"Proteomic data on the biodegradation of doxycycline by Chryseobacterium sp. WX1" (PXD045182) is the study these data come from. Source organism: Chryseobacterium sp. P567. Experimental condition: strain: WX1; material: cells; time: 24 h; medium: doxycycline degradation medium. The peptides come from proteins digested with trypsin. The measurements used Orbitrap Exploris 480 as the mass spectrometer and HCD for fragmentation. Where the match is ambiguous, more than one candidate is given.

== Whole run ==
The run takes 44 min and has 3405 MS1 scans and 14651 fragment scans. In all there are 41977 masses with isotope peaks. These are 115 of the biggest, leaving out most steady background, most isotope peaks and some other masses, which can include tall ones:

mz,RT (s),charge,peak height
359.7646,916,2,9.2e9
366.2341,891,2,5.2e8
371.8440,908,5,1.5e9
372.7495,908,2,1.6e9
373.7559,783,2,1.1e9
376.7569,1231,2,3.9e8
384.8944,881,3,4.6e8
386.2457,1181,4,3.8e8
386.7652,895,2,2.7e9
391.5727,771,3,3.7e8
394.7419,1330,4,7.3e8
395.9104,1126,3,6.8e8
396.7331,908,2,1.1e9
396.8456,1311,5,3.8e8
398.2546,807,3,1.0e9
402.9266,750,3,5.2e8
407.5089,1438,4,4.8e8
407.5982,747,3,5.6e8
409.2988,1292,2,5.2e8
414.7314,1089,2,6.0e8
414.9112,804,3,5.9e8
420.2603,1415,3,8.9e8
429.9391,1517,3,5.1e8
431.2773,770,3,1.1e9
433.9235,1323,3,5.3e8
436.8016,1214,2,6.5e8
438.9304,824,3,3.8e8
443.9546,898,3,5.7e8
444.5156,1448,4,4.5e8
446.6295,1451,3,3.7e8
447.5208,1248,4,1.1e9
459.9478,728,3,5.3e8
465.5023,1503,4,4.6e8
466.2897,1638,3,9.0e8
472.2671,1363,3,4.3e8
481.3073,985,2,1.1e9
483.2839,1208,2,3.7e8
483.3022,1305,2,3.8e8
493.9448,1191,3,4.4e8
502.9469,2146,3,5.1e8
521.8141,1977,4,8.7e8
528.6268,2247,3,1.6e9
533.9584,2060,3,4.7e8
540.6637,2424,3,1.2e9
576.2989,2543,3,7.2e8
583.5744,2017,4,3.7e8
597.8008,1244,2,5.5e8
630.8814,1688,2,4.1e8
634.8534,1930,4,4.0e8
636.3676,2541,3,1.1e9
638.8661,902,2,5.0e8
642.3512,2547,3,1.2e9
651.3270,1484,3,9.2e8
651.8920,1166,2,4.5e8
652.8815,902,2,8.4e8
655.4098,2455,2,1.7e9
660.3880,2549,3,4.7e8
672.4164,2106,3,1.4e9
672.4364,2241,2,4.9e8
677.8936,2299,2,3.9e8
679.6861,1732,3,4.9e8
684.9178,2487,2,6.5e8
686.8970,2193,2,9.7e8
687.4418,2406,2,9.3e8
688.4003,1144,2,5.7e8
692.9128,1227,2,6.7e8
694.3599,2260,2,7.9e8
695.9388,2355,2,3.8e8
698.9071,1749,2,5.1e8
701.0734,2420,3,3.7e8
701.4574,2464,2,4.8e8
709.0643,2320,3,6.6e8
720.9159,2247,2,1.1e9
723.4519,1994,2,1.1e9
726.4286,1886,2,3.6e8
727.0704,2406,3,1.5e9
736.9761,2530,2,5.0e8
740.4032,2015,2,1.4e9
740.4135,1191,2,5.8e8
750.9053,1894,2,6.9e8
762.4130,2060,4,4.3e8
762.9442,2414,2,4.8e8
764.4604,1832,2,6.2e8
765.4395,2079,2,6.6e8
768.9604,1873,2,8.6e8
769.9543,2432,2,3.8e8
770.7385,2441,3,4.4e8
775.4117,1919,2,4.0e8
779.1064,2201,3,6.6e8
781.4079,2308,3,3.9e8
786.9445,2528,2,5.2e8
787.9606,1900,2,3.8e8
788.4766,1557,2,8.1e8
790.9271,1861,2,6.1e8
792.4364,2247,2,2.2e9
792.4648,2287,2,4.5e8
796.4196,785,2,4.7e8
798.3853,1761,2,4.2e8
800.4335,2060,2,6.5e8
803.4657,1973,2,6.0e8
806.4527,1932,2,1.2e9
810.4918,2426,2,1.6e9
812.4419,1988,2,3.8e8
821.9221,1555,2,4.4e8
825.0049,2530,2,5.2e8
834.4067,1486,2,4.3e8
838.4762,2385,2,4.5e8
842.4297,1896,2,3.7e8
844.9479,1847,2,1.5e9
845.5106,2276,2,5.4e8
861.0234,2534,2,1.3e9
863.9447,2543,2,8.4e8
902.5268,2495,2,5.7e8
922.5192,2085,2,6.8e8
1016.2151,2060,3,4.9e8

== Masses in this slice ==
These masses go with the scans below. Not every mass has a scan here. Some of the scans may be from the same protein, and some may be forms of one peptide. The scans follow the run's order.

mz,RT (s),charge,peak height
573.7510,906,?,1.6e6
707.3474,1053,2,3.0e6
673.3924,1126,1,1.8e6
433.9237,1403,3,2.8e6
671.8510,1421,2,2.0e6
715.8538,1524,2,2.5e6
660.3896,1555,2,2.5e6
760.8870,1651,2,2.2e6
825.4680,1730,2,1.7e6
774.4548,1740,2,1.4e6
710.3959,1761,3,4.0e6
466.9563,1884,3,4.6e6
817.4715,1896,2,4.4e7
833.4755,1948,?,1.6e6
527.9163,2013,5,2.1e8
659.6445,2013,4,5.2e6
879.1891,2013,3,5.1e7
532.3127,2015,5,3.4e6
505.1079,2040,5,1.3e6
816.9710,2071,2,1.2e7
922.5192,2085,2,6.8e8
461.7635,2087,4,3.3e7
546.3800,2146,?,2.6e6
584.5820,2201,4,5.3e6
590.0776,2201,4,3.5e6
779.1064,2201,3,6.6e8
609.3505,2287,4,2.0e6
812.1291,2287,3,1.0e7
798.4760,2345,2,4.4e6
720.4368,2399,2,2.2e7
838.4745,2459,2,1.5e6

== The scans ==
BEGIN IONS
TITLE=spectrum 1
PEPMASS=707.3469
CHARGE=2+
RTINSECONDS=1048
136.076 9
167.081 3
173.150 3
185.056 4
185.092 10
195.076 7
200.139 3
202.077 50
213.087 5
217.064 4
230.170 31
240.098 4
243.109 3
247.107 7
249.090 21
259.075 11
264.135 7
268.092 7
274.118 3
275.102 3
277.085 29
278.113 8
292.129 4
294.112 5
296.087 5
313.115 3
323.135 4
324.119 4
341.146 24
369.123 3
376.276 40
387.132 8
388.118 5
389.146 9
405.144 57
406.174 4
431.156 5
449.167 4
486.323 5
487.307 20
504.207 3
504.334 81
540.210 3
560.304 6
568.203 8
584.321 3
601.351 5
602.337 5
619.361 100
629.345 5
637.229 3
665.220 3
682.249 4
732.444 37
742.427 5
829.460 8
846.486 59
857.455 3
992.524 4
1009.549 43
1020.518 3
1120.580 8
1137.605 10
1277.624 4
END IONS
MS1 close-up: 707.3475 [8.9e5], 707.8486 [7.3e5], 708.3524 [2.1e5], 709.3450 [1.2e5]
Top hit: M(ox)EQYNIDQK(tmt) (99%)
Source protein: Glutamate dehydrogenase (EU348_18330, A0A411DRP5, Chryseobacterium indologenes)
Peak labels:
y1	376.276
y2	504.334
y3	619.361
y4	732.444
y5	846.486
y6	1009.549
y7	1137.605
b2	277.085
b3	405.144
b4	568.203
b5	682.249
y2-H2O	486.323
y2-NH3	487.307
y3-H2O	601.351
y3-NH3	602.337
y5-NH3	829.460
y6-NH3	992.524
y7-NH3	1120.580
y7-H2O^2	560.304
b2-CH4SO	213.087
b2-H2O	259.075
b3-CH4SO	341.146
b3-H2O	387.132
b3-NH3	388.118
b4-CH4SO	504.207
b5-NH3	665.220
a2	249.090
a4	540.210
QY-CO internal	264.135
YN internal	278.113
QY internal	292.129
QYN internal	406.174
immonium Y	136.076
whole tag	230.170

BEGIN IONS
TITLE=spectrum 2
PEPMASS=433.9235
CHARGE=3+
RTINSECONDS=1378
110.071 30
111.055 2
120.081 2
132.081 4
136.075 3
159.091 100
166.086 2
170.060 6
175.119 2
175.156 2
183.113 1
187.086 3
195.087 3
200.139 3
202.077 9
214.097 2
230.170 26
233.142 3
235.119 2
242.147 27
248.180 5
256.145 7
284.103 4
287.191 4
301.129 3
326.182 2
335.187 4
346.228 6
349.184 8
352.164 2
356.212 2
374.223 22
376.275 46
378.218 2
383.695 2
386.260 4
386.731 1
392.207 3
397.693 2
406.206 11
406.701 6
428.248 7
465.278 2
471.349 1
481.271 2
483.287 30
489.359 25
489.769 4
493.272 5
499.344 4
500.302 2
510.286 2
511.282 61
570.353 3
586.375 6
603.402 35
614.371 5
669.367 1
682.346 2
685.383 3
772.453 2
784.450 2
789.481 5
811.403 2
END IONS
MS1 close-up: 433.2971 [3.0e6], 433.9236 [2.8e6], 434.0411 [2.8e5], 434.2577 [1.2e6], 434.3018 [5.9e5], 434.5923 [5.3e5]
Top hit: (tmt)-GSHWNIK(tmt) (99%)
Source protein: DNA starvation/stationary phase protection protein (EG352_17110, A0A1Z3W7A2, Chryseobacterium indologenes)
Peak labels:
y1	376.275
y2	489.359
y3	603.402
y4	789.481
b1	287.191
b2	374.223
b3	511.282
b3^2	256.145
b4^2	349.184
b5	811.403
b5^2	406.206
y2-H2O	471.349
y3-NH3	586.375
y4-NH3	772.453
y4-NH3^2	386.731
b2-H2O	356.212
b3-H2O	493.272
b5-NH3^2	397.693
a2	346.228
a3	483.287
parent-NH3^3	428.248
WN internal	301.129
immonium H	110.071
immonium W	159.091
whole tag	230.170

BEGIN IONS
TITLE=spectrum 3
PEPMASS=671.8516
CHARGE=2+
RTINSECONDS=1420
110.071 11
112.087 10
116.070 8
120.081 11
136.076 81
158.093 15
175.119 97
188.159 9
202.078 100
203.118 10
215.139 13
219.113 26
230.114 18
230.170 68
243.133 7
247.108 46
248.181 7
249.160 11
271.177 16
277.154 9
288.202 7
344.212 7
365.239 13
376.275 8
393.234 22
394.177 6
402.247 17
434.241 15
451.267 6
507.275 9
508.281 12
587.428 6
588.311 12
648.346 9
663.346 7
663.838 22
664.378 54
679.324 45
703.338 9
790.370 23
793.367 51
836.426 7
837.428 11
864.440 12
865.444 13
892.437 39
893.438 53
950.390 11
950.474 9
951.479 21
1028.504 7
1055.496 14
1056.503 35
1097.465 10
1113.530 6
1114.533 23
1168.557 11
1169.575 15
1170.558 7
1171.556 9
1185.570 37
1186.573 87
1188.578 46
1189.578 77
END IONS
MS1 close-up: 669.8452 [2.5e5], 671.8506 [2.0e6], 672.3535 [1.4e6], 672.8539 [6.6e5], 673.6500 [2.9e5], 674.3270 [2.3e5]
Top hit: (tmt)-YNGDNVYLR (99%)
Source protein: DNA-binding protein (AOB46_16145, A0A0N0ZTD9, Chryseobacterium indologenes)
Peak labels:
y1	175.119
y2	288.202
y3	451.267
y5	664.378
y7	836.426
y8	950.474
b1	393.234
b2	507.275
b4	679.324
b5	793.367
b6	892.437
b7	1055.496
y1-NH3	158.093
y2-NH3	271.177
y3-NH3	434.241
a1	365.239
a6	864.440
immonium R-NH3	112.087
immonium Y	136.076
whole tag	230.170

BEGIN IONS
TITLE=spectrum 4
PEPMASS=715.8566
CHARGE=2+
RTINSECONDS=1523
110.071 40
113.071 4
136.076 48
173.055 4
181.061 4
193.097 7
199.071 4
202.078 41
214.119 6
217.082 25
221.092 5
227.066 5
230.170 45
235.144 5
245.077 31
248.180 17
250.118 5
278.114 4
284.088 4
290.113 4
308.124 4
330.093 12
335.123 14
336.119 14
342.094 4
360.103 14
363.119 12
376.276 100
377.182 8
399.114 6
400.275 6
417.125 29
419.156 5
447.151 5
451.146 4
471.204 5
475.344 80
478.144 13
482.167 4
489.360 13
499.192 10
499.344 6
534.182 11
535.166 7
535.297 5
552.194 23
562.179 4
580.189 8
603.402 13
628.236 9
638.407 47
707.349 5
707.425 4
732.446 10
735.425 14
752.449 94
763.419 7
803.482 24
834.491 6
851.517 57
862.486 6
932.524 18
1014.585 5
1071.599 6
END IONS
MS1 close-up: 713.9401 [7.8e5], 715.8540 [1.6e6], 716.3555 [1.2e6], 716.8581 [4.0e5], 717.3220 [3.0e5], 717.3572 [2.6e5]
Top hit: DEDGYVNYVK(tmt) (99%)
Source protein: Glutamate dehydrogenase (EU348_18330, A0A411DRP5, Chryseobacterium indologenes)
Peak labels:
y1	376.276
y2	475.344
y3	638.407
y4	752.449
y5	851.517
y6	1014.585
y7	1071.599
b2	245.077
b3	360.103
b4	417.125
b5	580.189
y4-NH3	735.425
y5-NH3	834.491
b2-H2O	227.066
b3-H2O	342.094
b4-H2O	399.114
b5-H2O	562.179
a2	217.082
a5	552.194
DG internal	173.055
GY-CO internal	193.097
VN internal	214.119
GY internal	221.092
NY-CO internal	250.118
NY internal	278.114
DGY internal	336.119
YVN internal	377.182
immonium Y	136.076
whole tag	230.170

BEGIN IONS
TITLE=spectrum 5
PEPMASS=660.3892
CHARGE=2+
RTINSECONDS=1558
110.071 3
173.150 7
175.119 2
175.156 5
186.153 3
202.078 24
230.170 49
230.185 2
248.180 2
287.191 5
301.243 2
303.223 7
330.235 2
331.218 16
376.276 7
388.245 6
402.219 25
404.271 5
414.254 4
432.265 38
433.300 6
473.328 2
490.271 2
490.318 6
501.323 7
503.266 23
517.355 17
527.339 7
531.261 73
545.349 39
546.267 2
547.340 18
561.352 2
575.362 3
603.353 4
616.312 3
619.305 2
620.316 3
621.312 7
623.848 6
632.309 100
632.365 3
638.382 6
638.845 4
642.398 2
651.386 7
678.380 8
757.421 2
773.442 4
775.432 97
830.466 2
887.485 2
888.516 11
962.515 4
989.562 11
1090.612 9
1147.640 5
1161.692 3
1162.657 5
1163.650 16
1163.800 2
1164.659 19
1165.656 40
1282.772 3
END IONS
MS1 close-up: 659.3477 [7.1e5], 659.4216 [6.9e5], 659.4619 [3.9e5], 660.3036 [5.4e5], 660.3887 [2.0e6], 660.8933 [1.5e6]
Top hit: (tmt)-TTLPMGGGK(tmt) (99%)
Source protein: Glutamate dehydrogenase (EU348_18330, A0A411DRP5, Chryseobacterium indologenes)
Peak labels:
y1	376.276
y2	433.300
y3	490.318
y4	547.340
y5	678.380
y6	775.432
y7	888.516
y8	989.562
b1	331.218
b2	432.265
b3	545.349
b4	642.398
b5	773.442
b6	830.466
b7	887.485
b2-H2O	414.254
b3-H2O	527.339
a1	303.223
a2	404.271
a3	517.355
parent-H2O^2	651.386
whole tag	230.170

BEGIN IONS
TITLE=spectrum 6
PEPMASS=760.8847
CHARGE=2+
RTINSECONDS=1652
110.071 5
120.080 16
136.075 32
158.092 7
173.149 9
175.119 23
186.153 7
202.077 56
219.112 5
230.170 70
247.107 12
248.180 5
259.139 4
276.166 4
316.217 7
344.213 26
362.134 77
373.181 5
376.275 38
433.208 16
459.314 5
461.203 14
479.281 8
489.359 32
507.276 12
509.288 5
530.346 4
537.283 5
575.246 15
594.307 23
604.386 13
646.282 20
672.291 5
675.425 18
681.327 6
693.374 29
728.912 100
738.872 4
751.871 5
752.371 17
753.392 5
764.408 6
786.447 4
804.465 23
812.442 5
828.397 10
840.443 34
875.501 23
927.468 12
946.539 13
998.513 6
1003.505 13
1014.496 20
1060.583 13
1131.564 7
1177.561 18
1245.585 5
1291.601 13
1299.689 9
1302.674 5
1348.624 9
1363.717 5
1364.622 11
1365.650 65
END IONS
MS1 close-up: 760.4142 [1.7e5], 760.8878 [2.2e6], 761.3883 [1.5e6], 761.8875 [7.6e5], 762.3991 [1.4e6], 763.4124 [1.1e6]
Top hit: (tmt)-NYSVFYQNTR (99%)
Source protein: DNA starvation/stationary phase protection protein (EG352_17110, A0A1Z3W7A2, Chryseobacterium indologenes)
Peak labels:
y1	175.119
y2	276.166
y5	681.327
y6	828.397
y7	927.468
y8	1014.496
y9	1177.561
b1	344.213
b2	507.276
b3	594.307
b4	693.374
b5	840.443
b6	1003.505
b7	1131.564
y1-NH3	158.092
y2-NH3	259.139
y3-NH3	373.181
a1	316.217
a2	479.281
a5	812.442
parent-NH3^2	752.371
immonium F	120.080
immonium Y	136.075
whole tag	230.170

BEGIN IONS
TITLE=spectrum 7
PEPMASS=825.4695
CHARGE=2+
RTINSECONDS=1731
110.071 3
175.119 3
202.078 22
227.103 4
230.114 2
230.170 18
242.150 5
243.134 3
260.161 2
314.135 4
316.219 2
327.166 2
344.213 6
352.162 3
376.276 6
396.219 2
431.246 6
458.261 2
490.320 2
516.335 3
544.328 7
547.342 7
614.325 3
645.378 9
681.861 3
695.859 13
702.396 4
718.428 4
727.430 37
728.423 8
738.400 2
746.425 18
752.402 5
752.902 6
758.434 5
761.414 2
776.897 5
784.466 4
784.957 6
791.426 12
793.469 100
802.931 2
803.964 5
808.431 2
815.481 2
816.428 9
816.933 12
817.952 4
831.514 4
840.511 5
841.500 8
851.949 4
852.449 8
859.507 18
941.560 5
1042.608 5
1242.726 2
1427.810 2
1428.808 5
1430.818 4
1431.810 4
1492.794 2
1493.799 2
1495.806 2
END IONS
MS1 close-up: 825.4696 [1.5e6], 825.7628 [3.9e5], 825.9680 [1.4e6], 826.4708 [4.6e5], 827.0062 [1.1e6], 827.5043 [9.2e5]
Relative to scan 5, this peptide measures about 330.16 Da heavier. The peaks in common include that scan's y1, y3 and y4.
Top hit: (tmt)-NSLTTLPM(ox)GGGK(tmt) (99%)
Source protein: Glutamate dehydrogenase (EU348_18330, A0A411DRP5, Chryseobacterium indologenes)
Peak labels:
y1	376.276
y3	490.320
y4	547.342
y6	791.426
y6^2	396.219
b1	344.213
b2	431.246
b3	544.328
b4	645.378
b5	746.425
b6	859.507
y6-CH4SO	727.430
y7-CH4SO	840.511
y8-CH4SO	941.560
y9-CH4SO	1042.608
y11-CH4SO	1242.726
b5-H2O	728.423
b6-H2O	841.500
a1	316.219
a3	516.335
a5	718.428
a6	831.514
parent-CH4SO^2	793.469
whole tag	230.170

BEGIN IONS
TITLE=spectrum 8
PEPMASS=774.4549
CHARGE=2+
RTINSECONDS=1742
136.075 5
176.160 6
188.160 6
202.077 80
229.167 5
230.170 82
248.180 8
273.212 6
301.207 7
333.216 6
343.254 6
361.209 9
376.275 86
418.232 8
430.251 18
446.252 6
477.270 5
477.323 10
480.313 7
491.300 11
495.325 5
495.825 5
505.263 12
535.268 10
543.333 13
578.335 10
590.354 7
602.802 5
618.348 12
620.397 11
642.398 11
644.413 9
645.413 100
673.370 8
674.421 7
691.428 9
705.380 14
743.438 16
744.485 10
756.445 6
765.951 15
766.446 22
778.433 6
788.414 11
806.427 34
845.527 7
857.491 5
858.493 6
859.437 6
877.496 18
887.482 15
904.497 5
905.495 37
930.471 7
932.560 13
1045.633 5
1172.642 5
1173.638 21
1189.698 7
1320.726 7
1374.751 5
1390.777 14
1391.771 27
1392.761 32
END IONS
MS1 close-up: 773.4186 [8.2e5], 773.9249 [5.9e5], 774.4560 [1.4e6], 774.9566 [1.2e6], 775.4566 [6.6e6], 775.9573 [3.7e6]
Top hit: (tmt)-AELVNTISN(deam)K(tmt) (99%)
Source protein: DNA-binding protein (AOB46_16145, A0A0N0ZTD9, Chryseobacterium indologenes)
Peak labels:
y1	376.275
y2	491.300
y3	578.335
b1	301.207
b2	430.251
b3	543.333
b4	642.398
b5	756.445
b6	857.491
b9	1172.642
a1	273.212
parent-NH3^2	765.951
whole tag	230.170
parent-NH3^2 iso1	766.446

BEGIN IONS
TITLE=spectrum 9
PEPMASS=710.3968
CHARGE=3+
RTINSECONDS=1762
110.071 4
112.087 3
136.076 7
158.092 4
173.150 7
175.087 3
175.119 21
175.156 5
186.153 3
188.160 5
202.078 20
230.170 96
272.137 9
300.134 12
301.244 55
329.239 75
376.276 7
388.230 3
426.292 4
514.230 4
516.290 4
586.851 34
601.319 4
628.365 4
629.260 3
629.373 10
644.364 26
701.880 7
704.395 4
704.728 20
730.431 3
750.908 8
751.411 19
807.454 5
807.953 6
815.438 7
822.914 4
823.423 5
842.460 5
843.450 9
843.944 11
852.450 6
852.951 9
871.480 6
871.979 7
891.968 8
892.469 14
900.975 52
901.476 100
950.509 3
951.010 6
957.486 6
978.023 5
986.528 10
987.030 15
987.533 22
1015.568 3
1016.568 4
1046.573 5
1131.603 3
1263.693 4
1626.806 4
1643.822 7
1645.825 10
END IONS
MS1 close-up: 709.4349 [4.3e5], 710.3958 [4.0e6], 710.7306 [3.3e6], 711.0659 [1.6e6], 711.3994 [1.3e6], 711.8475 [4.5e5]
Top hit: (tmt)-VPW(ox)VDDK(tmt)GEIQVNR (90%)
Source protein: Glutamate dehydrogenase (EU348_18330, A0A411DRP5, Chryseobacterium indologenes)
Peak labels:
y1	175.119
y3	388.230
y4	516.290
y5	629.373
y7	815.438
y8^2	586.851
y9^2	644.364
y10^2	701.880
y11^2	751.411
y12^2	852.450
y13^2	900.975
b1	329.239
b2	426.292
b3	628.365
b5	842.460
b6	957.486
b9^2	750.908
b10^2	807.454
b11^2	871.480
y1-NH3	158.092
y2-NH3	272.137
y12-H2O^2	843.450
y12-NH3^2	843.944
y13-H2O^2	891.968
y13-NH3^2	892.469
a1	301.244
parent-H2O^3	704.395
parent-NH3^3	704.728
PW(ox) internal	300.134
PW(ox)VD internal	514.230
PW(ox)VDD internal	629.260
immonium R-NH3	112.087
whole tag	230.170
b10^2 iso1	807.953
y12^2 iso1	852.951
b11^2 iso1	871.979
y13^2 iso1	901.476

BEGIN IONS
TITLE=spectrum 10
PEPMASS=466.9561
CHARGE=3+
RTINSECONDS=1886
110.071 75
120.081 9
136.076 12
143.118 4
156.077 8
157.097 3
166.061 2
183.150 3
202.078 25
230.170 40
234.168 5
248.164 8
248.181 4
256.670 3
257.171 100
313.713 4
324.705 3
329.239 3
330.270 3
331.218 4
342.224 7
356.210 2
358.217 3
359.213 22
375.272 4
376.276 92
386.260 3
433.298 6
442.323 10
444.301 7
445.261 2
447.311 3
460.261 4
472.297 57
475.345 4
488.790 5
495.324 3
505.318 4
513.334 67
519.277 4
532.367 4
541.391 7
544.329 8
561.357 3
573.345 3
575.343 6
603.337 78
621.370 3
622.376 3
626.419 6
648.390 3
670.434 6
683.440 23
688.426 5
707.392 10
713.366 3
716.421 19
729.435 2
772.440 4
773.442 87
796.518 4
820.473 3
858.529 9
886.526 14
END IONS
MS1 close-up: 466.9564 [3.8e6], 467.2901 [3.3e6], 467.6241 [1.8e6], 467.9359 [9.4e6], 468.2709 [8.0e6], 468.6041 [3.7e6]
Top hit: (tmt)-EIMIGIHK(tmt) (99%)
Source protein: Glutamate dehydrogenase (EU348_18330, A0A411DRP5, Chryseobacterium indologenes)
Peak labels:
y1	376.276
y2	513.334
y2^2	257.171
y3	626.419
y3^2	313.713
y4	683.440
y4^2	342.224
y5	796.518
b1	359.213
b2	472.297
b3	603.337
b4	716.421
b5	773.442
b6	886.526
y2-H2O	495.324
a1	331.218
a2	444.301
a3	575.343
a4	688.426
a6	858.529
IMI internal	358.217
immonium H	110.071
whole tag	230.170

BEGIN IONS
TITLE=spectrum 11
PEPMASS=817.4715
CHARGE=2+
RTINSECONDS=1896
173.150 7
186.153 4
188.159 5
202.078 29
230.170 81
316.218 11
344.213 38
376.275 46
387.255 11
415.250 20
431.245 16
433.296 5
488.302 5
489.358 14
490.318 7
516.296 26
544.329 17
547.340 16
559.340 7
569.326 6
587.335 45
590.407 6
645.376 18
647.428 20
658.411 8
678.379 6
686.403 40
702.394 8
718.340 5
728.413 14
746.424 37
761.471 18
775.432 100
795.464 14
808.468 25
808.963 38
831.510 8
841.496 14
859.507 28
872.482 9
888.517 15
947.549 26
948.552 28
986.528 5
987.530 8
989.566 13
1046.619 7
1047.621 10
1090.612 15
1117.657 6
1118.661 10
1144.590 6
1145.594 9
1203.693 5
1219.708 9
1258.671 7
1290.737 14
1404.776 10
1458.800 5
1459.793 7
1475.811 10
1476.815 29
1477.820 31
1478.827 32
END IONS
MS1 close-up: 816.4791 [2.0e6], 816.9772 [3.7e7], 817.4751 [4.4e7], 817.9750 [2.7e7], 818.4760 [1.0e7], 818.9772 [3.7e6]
Against scan 7, the neutral mass is about 16.00 Da lighter. Shared peaks include that scan's b2, b3, b4, b5, b6, y1, y3 and y4. Moved by the same mass: that scan's y6 to 775.432.
Top hit: (tmt)-NSLTTLPMGGGK(tmt) (99%)
Source protein: Glutamate dehydrogenase (EU348_18330, A0A411DRP5, Chryseobacterium indologenes)
Peak labels:
y1	376.275
y2	433.296
y3	490.318
y4	547.340
y5	678.379
y6	775.432
y7	888.517
y8	989.566
y9	1090.612
y10	1203.693
y11	1290.737
b1	344.213
b2	431.245
b3	544.329
b4	645.376
b5	746.424
b6	859.507
b11	1258.671
b5-H2O	728.413
b6-H2O	841.496
a1	316.218
a6	831.510
parent-H2O^2	808.468
parent-NH3^2	808.963
whole tag	230.170

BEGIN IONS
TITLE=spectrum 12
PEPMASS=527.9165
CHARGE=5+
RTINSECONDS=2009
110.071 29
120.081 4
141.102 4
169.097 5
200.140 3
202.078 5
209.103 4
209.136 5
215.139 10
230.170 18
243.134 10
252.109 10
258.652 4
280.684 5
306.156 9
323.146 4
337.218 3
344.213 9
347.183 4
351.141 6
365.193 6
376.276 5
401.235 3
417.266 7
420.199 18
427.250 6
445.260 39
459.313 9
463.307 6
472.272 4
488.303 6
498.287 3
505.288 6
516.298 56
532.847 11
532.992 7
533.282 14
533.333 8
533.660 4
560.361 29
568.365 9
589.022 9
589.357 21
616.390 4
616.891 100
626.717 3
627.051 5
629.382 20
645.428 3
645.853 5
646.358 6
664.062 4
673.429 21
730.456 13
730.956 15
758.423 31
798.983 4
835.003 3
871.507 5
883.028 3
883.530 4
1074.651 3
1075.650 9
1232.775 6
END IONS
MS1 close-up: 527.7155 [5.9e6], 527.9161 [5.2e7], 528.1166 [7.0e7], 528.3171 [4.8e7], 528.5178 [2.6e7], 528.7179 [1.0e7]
Top hit: (tmt)-NTAIEIPAHNIPAFK(tmt)PSK(tmt) (99%)
Source protein: DNA-binding protein (AOB46_16145, A0A0N0ZTD9, Chryseobacterium indologenes)
Peak labels:
y1	376.276
y2	463.307
y3	560.361
y3^2	280.684
y4^2	459.313
y5^2	532.847
y6^2	568.365
y7	1232.775
y7^2	616.891
y8^2	673.429
y9^2	730.456
y10^2	798.983
y10^3	532.992
y12^2	883.028
y12^3	589.022
y13^3	626.717
b1	344.213
b2	445.260
b3	516.298
b4	629.382
b5	758.423
b6	871.507
b10^2	645.853
b2-H2O	427.250
b3-H2O	498.287
a2	417.266
a3	488.303
PA-CO internal	141.102
PA internal	169.097
AH internal	209.103
IE-CO internal	215.139
IE internal	243.134
HN internal	252.109
PAH internal	306.156
AHN internal	323.146
HNI internal	365.193
PAHN internal	420.199
PAHNI internal	533.282
immonium H	110.071
immonium F	120.081
whole tag	230.170
y13^3 iso1	627.051
b10^2 iso1	646.358
y9^2 iso1	730.956
y12^2 iso1	883.530

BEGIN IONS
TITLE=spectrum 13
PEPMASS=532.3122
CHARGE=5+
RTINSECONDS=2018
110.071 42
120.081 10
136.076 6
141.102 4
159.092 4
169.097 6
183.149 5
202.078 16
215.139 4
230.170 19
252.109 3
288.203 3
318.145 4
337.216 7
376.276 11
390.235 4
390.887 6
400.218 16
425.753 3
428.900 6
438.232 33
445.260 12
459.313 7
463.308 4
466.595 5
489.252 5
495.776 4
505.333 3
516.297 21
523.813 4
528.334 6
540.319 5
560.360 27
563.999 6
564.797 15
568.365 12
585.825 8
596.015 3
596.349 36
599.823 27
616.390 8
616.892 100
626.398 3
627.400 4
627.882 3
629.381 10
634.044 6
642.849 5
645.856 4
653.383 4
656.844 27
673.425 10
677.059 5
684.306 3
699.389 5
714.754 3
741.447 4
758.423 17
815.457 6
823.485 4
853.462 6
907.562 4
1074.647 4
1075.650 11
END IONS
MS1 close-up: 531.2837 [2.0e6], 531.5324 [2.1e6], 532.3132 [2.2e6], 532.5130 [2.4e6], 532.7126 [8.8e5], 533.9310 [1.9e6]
Top hit: unassigned

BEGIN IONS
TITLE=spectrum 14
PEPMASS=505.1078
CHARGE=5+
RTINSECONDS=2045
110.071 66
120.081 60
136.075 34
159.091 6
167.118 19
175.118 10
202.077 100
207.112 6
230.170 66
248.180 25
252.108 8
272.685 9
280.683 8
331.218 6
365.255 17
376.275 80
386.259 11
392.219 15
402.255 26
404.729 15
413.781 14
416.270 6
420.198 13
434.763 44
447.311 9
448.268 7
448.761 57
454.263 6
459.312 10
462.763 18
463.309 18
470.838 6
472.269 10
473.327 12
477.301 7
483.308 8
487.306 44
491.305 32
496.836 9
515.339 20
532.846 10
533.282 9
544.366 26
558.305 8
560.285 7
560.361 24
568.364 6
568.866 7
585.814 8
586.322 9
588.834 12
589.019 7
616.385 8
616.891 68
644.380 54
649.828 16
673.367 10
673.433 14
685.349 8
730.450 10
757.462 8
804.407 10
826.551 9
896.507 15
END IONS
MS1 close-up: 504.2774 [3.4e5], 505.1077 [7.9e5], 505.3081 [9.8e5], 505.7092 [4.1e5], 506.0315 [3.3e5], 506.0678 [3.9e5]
Against scan 12, the neutral mass is about 114.04 Da lighter. Shared peaks include that scan's y3^2, y4^2, y5^2, y6^2, y7^2, y8^2, y9^2 and y12^3. Shifted by that mass: that scan's b2 to 331.218 (b1 here), b3 to 402.255 (b2 here), b4 to 515.339 (b3 here), b5 to 644.380 (b4 here), b6 to 757.462 (b5 here).
Top hit: (tmt)-TAIEIPAHNIPAFK(tmt)PSK(tmt) (99%)
Source protein: DNA-binding protein (AOB46_16145, A0A0N0ZTD9, Chryseobacterium indologenes)
Peak labels:
y1	376.275
y2	463.309
y3	560.361
y3^2	280.683
y4^2	459.312
y5^2	532.846
y6^2	568.364
y7^2	616.891
y8^2	673.433
y9^2	730.450
y9^3	487.306
y12^3	589.019
b1	331.218
b2	402.255
b3	515.339
b4	644.380
b5	757.462
b9^2	588.834
a4	616.385
HN internal	252.108
PAHN internal	420.198
PAHNI internal	533.282
immonium H	110.071
immonium F	120.081
whole tag	230.170
y6^2 iso1	568.866

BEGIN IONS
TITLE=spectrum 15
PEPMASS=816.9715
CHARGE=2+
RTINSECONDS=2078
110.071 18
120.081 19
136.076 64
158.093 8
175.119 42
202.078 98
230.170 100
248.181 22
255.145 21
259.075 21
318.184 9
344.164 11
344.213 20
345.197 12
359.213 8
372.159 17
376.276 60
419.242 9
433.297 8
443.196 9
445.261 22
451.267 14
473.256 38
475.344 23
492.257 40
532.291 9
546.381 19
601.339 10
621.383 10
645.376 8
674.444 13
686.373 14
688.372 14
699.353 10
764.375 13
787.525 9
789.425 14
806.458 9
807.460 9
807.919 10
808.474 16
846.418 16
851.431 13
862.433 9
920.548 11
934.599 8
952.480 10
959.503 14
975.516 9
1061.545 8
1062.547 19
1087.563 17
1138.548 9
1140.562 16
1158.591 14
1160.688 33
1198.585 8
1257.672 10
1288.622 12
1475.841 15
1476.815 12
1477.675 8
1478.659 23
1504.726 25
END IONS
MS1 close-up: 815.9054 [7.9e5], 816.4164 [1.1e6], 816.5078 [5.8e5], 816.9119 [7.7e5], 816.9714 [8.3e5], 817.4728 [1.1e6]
Top hit: (tmt)-NEPEFLQAVK(tmt) (99%)
Source protein: Glutamate dehydrogenase (EU348_18330, A0A411DRP5, Chryseobacterium indologenes)
Peak labels:
y1	376.276
y2	475.344
y3	546.381
y4	674.444
y5	787.525
y6	934.599
y8	1160.688
y9^2	645.376
b1	344.213
b2	473.256
b4	699.353
b5	846.418
b6	959.503
b7	1087.563
b8	1158.591
b9	1257.672
a2	445.261
immonium F	120.081
whole tag	230.170

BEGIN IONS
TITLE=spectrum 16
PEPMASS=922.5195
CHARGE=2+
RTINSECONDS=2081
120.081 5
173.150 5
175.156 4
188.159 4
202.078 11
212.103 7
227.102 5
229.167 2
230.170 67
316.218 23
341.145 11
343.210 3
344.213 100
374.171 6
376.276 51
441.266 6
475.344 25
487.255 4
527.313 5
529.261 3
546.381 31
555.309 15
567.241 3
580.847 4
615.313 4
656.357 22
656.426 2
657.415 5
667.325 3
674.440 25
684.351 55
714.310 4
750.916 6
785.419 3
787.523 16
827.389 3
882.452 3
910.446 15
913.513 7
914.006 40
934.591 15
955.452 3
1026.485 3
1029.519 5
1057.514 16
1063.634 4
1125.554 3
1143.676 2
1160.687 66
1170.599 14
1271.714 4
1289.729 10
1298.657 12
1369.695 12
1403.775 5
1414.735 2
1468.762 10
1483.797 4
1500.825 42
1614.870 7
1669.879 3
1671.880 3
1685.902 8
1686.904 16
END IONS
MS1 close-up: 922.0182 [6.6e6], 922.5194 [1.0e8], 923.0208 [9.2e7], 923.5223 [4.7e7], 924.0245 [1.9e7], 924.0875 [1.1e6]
Relative to scan 15, the neutral mass is about 211.10 Da heavier. Recurring here: that scan's b1, y1, y2, y3, y4, y5, y6 and y8. Moved by the same mass: that scan's b2 to 684.351 (b4 here), b4 to 910.446 (b6 here), b5 to 1057.514 (b7 here), b6 to 1170.599 (b8 here), b7 to 1298.657 (b9 here).
Top hit: (tmt)-NPNEPEFLQAVK(tmt) (99%)
Source protein: Glutamate dehydrogenase (EU348_18330, A0A411DRP5, Chryseobacterium indologenes)
Peak labels:
y1	376.276
y2	475.344
y3	546.381
y4	674.440
y5	787.523
y6	934.591
y7	1063.634
y8	1160.687
y8^2	580.847
y9	1289.729
y10	1403.775
y11	1500.825
y11^2	750.916
b1	344.213
b2	441.266
b3	555.309
b4	684.351
b6	910.446
b7	1057.514
b8	1170.599
b9	1298.657
b10	1369.695
b11	1468.762
y4-H2O	656.426
y4-NH3	657.415
y9-H2O	1271.714
y11-NH3	1483.797
b4-NH3	667.325
a1	316.218
a3	527.313
a4	656.357
a6	882.452
a7	1029.519
parent-H2O^2	913.513
parent-NH3^2	914.006
PN internal	212.103
EP internal	227.102
PNE internal	341.145
PEF internal	374.171
PEFL internal	487.255
PNEPE internal	567.241
PEFLQ internal	615.313
PNEPEF internal	714.310
immonium F	120.081
whole tag	230.170

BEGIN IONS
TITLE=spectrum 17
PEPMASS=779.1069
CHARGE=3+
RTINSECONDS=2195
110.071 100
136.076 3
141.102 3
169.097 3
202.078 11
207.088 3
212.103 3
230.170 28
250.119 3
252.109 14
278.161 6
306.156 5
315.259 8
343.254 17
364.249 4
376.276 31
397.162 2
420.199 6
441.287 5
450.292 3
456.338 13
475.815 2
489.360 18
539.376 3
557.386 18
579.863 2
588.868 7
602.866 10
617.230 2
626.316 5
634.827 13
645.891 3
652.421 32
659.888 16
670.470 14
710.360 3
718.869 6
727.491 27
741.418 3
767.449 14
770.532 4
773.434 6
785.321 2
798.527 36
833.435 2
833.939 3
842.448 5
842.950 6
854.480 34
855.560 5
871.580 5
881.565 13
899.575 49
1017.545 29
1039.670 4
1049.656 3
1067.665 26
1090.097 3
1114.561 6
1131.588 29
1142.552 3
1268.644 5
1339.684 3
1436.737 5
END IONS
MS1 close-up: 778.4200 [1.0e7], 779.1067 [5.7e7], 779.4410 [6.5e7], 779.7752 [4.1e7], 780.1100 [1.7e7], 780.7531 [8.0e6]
Top hit: (tmt)-ILTLGATPAHNYSDYLK(tmt) (99%)
Source protein: DNA starvation/stationary phase protection protein (EG352_17110, A0A1Z3W7A2, Chryseobacterium indologenes)
Peak labels:
y1	376.276
y2	489.360
y3	652.421
y4	767.449
y5	854.480
y6	1017.545
y7	1131.588
y8	1268.644
y8^2	634.827
y9	1339.684
y10	1436.737
y10^2	718.869
b1	343.254
b2	456.338
b3	557.386
b4	670.470
b5	727.491
b6	798.527
b7	899.575
b9	1067.665
b10^2	602.866
b11^2	659.888
b12^2	741.418
b14^2	842.448
y7-NH3	1114.561
y8-NH3^2	626.316
y10-NH3^2	710.360
b3-H2O	539.376
b7-H2O	881.565
b9-H2O	1049.656
b14-NH3^2	833.939
a1	315.259
a6	770.532
a7	871.580
a9	1039.670
parent-NH3^3	773.434
PA-CO internal	141.102
PA internal	169.097
HN internal	252.109
PAH internal	306.156
PAHN internal	420.199
immonium H	110.071
immonium Y	136.076
whole tag	230.170
b14^2 iso1	842.950

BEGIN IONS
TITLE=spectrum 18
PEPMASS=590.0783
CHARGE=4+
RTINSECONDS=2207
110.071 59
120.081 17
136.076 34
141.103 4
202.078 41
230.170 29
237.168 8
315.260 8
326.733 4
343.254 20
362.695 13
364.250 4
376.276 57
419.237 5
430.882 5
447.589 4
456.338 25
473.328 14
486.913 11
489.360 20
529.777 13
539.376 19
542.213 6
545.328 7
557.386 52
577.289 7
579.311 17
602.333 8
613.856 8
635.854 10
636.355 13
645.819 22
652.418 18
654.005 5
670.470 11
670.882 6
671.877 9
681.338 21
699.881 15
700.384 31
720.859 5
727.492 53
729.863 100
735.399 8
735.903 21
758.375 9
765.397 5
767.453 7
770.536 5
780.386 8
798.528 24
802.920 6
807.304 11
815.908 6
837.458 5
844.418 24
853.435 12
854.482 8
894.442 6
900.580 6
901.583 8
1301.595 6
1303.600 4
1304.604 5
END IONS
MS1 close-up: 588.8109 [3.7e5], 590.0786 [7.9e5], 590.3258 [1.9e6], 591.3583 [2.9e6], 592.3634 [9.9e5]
Top hit: unknown

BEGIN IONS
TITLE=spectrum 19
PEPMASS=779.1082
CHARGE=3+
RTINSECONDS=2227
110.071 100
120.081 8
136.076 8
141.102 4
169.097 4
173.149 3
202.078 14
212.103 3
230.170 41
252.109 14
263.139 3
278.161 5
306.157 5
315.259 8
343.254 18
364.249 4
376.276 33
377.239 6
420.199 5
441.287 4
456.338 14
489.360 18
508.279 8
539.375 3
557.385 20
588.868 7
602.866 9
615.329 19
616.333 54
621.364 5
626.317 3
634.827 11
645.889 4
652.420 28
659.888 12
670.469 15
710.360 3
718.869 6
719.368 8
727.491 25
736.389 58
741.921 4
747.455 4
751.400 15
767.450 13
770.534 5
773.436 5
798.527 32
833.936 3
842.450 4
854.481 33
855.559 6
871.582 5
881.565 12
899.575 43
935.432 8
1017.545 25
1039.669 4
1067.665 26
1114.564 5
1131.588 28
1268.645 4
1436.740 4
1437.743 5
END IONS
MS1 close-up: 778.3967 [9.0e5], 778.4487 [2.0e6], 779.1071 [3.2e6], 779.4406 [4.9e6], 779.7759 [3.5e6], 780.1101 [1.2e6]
Same precursor as scan 17. Recurring here: that scan's y4, y5, y6, y7, y8, y8^2, y10 and y10^2.
Top hit: (tmt)-ILTLGATPAHNYSDYLK(tmt) (99%)
Source protein: DNA starvation/stationary phase protection protein (EG352_17110, A0A1Z3W7A2, Chryseobacterium indologenes)
Peak labels:
y1	376.276
y2	489.360
y3	652.420
y4	767.450
y5	854.481
y6	1017.545
y7	1131.588
y8	1268.645
y8^2	634.827
y10	1436.740
y10^2	718.869
b1	343.254
b2	456.338
b3	557.385
b4	670.469
b5	727.491
b6	798.527
b7	899.575
b9	1067.665
b10^2	602.866
b11^2	659.888
b14^2	842.450
y7-NH3	1114.564
y8-NH3^2	626.317
y10-NH3^2	710.360
b3-H2O	539.375
b7-H2O	881.565
b14-NH3^2	833.936
a1	315.259
a6	770.534
a7	871.582
a9	1039.669
parent-NH3^3	773.436
PA-CO internal	141.102
PA internal	169.097
HN internal	252.109
PAH internal	306.157
PAHN internal	420.199
immonium H	110.071
immonium Y	136.076
whole tag	230.170
y10^2 iso1	719.368
y10 iso1	1437.743

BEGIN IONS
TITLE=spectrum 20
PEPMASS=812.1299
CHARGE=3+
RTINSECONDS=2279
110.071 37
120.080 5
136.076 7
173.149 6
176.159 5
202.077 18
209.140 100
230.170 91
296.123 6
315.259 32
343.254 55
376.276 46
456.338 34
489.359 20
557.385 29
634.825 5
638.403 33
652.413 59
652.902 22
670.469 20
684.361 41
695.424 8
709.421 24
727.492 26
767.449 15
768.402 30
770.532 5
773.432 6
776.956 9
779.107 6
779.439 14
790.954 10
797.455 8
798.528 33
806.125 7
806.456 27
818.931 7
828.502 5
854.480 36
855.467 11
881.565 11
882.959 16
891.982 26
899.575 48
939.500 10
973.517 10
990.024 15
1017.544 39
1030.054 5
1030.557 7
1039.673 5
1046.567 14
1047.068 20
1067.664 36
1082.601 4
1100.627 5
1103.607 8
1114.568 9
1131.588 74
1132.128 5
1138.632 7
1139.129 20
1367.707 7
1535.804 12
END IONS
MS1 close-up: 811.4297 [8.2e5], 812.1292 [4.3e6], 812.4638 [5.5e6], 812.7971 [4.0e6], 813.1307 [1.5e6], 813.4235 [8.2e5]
Compared with scan 19, the neutral mass is about 99.07 Da heavier. Recurring here: that scan's b1, b2, b3, b4, b5, b6, b7 and b9. Shifted by that mass, divided by the ion's charge: scan 19's y8 to 1367.707 (y9 here), y8^2 to 684.361 (y9^2 here), y10 to 1535.804 (y11 here), y10^2 to 768.402 (y11^2 here).
Top hit: (tmt)-ILTLGATPAHNYSDYLK(tmt)V (90%)
Source protein: DNA starvation/stationary phase protection protein (EG352_17110, A0A1Z3W7A2, Chryseobacterium indologenes)
Peak labels:
y9	1367.707
y9^2	684.361
y11	1535.804
y11^2	768.402
y12^2	818.931
y14^2	882.959
y15^2	939.500
y16^2	990.024
y17^2	1046.567
b1	343.254
b2	456.338
b3	557.385
b4	670.469
b5	727.492
b6	798.528
b7	899.575
b9	1067.664
b7-H2O	881.565
a1	315.259
a6	770.532
a9	1039.673
parent-H2O^3	806.125
parent-NH3^3	806.456
immonium H	110.071
immonium Y	136.076
whole tag	230.170
y17^2 iso1	1047.068

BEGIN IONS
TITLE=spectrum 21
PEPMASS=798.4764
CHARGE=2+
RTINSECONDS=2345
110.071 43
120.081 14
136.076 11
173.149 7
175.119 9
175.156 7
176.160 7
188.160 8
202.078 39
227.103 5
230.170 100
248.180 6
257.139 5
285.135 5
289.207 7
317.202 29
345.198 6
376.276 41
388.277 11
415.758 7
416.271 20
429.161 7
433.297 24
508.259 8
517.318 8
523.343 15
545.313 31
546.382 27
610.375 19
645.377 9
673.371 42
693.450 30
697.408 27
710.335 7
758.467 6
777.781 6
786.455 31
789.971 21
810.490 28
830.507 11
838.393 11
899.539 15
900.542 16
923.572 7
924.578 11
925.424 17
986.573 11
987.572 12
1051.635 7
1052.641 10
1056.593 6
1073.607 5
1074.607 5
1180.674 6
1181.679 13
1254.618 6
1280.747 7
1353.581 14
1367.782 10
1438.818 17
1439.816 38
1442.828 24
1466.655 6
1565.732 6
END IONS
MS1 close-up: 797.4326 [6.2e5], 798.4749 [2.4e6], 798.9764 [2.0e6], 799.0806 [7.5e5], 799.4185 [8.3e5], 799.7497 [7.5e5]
Top hit: (tmt)-SVEQILSSFK(tmt) (99%)
Source protein: DNA starvation/stationary phase protection protein (EG352_17110, A0A1Z3W7A2, Chryseobacterium indologenes)
Peak labels:
y1	376.276
y2	523.343
y3	610.375
y4	697.408
y5	810.490
y6	923.572
y7	1051.635
y8	1180.674
b1	317.202
b2	416.271
b3	545.313
b4	673.371
b5	786.455
b6	899.539
b7	986.573
b8	1073.607
a1	289.207
a2	388.277
a3	517.318
a4	645.377
immonium F	120.081
whole tag	230.170
b6 iso1	900.542
b7 iso1	987.572
b8 iso1	1074.607

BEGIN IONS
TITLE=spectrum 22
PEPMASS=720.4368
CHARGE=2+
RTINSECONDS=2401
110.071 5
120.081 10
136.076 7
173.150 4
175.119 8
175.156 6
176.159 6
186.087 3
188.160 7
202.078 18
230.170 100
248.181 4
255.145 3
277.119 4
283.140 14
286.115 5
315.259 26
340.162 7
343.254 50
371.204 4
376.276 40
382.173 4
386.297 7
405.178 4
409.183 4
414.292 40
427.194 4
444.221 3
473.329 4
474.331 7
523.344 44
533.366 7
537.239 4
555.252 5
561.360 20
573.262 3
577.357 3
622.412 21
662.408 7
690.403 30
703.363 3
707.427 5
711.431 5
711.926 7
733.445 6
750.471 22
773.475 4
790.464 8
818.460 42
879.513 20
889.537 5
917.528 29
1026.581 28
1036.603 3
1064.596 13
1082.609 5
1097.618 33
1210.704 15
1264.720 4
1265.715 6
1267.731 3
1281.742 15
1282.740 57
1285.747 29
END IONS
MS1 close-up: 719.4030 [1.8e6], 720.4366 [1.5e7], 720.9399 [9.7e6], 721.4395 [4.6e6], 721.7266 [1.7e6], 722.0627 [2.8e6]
Top hit: (tmt)-LAFEQVFK(tmt) (99%)
Source protein: Glutamate dehydrogenase (EU348_18330, A0A411DRP5, Chryseobacterium indologenes)
Peak labels:
y1	376.276
y2	523.344
y3	622.412
y4	750.471
y5	879.513
y6	1026.581
y7	1097.618
b1	343.254
b2	414.292
b3	561.360
b4	690.403
b5	818.460
b6	917.528
b7	1064.596
y4-NH3	733.445
a1	315.259
a2	386.297
a3	533.366
a4	662.408
a5	790.464
a6	889.537
a7	1036.603
parent-H2O^2	711.431
parent-NH3^2	711.926
FE internal	277.119
FEQ internal	405.178
immonium F	120.081
whole tag	230.170

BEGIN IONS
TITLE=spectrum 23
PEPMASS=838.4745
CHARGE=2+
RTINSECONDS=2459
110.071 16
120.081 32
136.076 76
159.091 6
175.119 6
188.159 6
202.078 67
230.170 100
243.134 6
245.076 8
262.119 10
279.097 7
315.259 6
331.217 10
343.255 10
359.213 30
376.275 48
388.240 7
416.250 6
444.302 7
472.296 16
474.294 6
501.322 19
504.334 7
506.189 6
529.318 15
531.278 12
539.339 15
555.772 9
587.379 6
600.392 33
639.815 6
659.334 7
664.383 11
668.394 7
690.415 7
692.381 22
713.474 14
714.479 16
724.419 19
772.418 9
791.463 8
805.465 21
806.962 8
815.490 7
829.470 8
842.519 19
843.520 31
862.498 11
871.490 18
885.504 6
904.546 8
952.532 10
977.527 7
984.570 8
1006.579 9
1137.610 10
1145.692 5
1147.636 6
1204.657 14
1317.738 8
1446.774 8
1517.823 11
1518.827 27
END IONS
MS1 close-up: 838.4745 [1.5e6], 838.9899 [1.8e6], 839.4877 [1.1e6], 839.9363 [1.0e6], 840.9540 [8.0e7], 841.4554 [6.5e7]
Top hit: (tmt)-EIGYLFGQYK(tmt) (99%)
Source protein: Glutamate dehydrogenase (EU348_18330, A0A411DRP5, Chryseobacterium indologenes)
Peak labels:
y1	376.275
y2	539.339
y4	724.419
y5	871.490
y6	984.570
y7	1147.636
y8	1204.657
y9	1317.738
b1	359.213
b2	472.296
b3	529.318
b4	692.381
b5	805.465
b6	952.532
b8	1137.610
a1	331.217
a2	444.302
a3	501.322
a4	664.383
parent-H2O^2	829.470
immonium F	120.081
immonium Y	136.076
whole tag	230.170

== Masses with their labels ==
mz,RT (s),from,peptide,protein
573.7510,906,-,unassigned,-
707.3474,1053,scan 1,M(ox)EQYNIDQK(tmt),Glutamate dehydrogenase (A0A411DRP5)
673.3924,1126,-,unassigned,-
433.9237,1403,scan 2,(tmt)-GSHWNIK(tmt),DNA starvation/stationary phase protection protein (A0A1Z3W7A2)
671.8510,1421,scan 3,(tmt)-YNGDNVYLR,DNA-binding protein (A0A0N0ZTD9)
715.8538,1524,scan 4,DEDGYVNYVK(tmt),Glutamate dehydrogenase (A0A411DRP5)
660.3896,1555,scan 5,(tmt)-TTLPMGGGK(tmt),Glutamate dehydrogenase (A0A411DRP5)
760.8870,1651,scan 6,(tmt)-NYSVFYQNTR,DNA starvation/stationary phase protection protein (A0A1Z3W7A2)
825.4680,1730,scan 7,(tmt)-NSLTTLPM(ox)GGGK(tmt),Glutamate dehydrogenase (A0A411DRP5)
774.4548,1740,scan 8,(tmt)-AELVNTISN(deam)K(tmt),DNA-binding protein (A0A0N0ZTD9)
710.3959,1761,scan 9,(tmt)-VPW(ox)VDDK(tmt)GEIQVNR,Glutamate dehydrogenase (A0A411DRP5)
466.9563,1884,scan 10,(tmt)-EIMIGIHK(tmt),Glutamate dehydrogenase (A0A411DRP5)
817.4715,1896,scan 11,(tmt)-NSLTTLPMGGGK(tmt),Glutamate dehydrogenase (A0A411DRP5)
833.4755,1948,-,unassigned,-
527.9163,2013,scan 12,(tmt)-NTAIEIPAHNIPAFK(tmt)PSK(tmt),DNA-binding protein (A0A0N0ZTD9)
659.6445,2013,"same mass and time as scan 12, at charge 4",(tmt)-NTAIEIPAHNIPAFK(tmt)PSK(tmt),DNA-binding protein (A0A0N0ZTD9)
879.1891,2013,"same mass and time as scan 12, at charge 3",(tmt)-NTAIEIPAHNIPAFK(tmt)PSK(tmt),DNA-binding protein (A0A0N0ZTD9)
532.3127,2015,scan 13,unassigned,-
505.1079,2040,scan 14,(tmt)-TAIEIPAHNIPAFK(tmt)PSK(tmt),DNA-binding protein (A0A0N0ZTD9)
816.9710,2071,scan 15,(tmt)-NEPEFLQAVK(tmt),Glutamate dehydrogenase (A0A411DRP5)
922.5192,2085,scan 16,(tmt)-NPNEPEFLQAVK(tmt),Glutamate dehydrogenase (A0A411DRP5)
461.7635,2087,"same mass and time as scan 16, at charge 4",(tmt)-NPNEPEFLQAVK(tmt),Glutamate dehydrogenase (A0A411DRP5)
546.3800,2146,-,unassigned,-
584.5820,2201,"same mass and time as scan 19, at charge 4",(tmt)-ILTLGATPAHNYSDYLK(tmt),DNA starvation/stationary phase protection protein (A0A1Z3W7A2)
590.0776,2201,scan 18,unassigned,-
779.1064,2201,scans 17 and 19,(tmt)-ILTLGATPAHNYSDYLK(tmt),DNA starvation/stationary phase protection protein (A0A1Z3W7A2)
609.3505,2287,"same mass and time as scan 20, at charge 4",(tmt)-ILTLGATPAHNYSDYLK(tmt)V,DNA starvation/stationary phase protection protein (A0A1Z3W7A2)
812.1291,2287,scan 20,(tmt)-ILTLGATPAHNYSDYLK(tmt)V,DNA starvation/stationary phase protection protein (A0A1Z3W7A2)
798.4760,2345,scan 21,(tmt)-SVEQILSSFK(tmt),DNA starvation/stationary phase protection protein (A0A1Z3W7A2)
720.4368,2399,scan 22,(tmt)-LAFEQVFK(tmt),Glutamate dehydrogenase (A0A411DRP5)
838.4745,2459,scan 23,(tmt)-EIGYLFGQYK(tmt),Glutamate dehydrogenase (A0A411DRP5)

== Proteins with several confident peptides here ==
- Scans 1, 4, 5, 7, 9, 10, 11, 15, 16, 22 and 23: 10 peptides of Glutamate dehydrogenase (EU348_18330, A0A411DRP5, Chryseobacterium indologenes). These scans cover residues 1-9, 21-32, 68-81, 112-131, 178-187, 408-415 and 423-432 of its 452 residues.
- Scans 2, 6, 17, 19, 20 and 21: 5 peptides of DNA starvation/stationary phase protection protein (EG352_17110, A0A1Z3W7A2, Chryseobacterium indologenes). These scans cover residues 27-43, 72-89 and 104-113 of its 158 residues.
- Scans 3, 8, 12 and 14: 4 peptides of DNA-binding protein (AOB46_16145, A0A0N0ZTD9, Chryseobacterium indologenes). These scans cover residues 4-13, 37-45 and 66-83 of its 96 residues.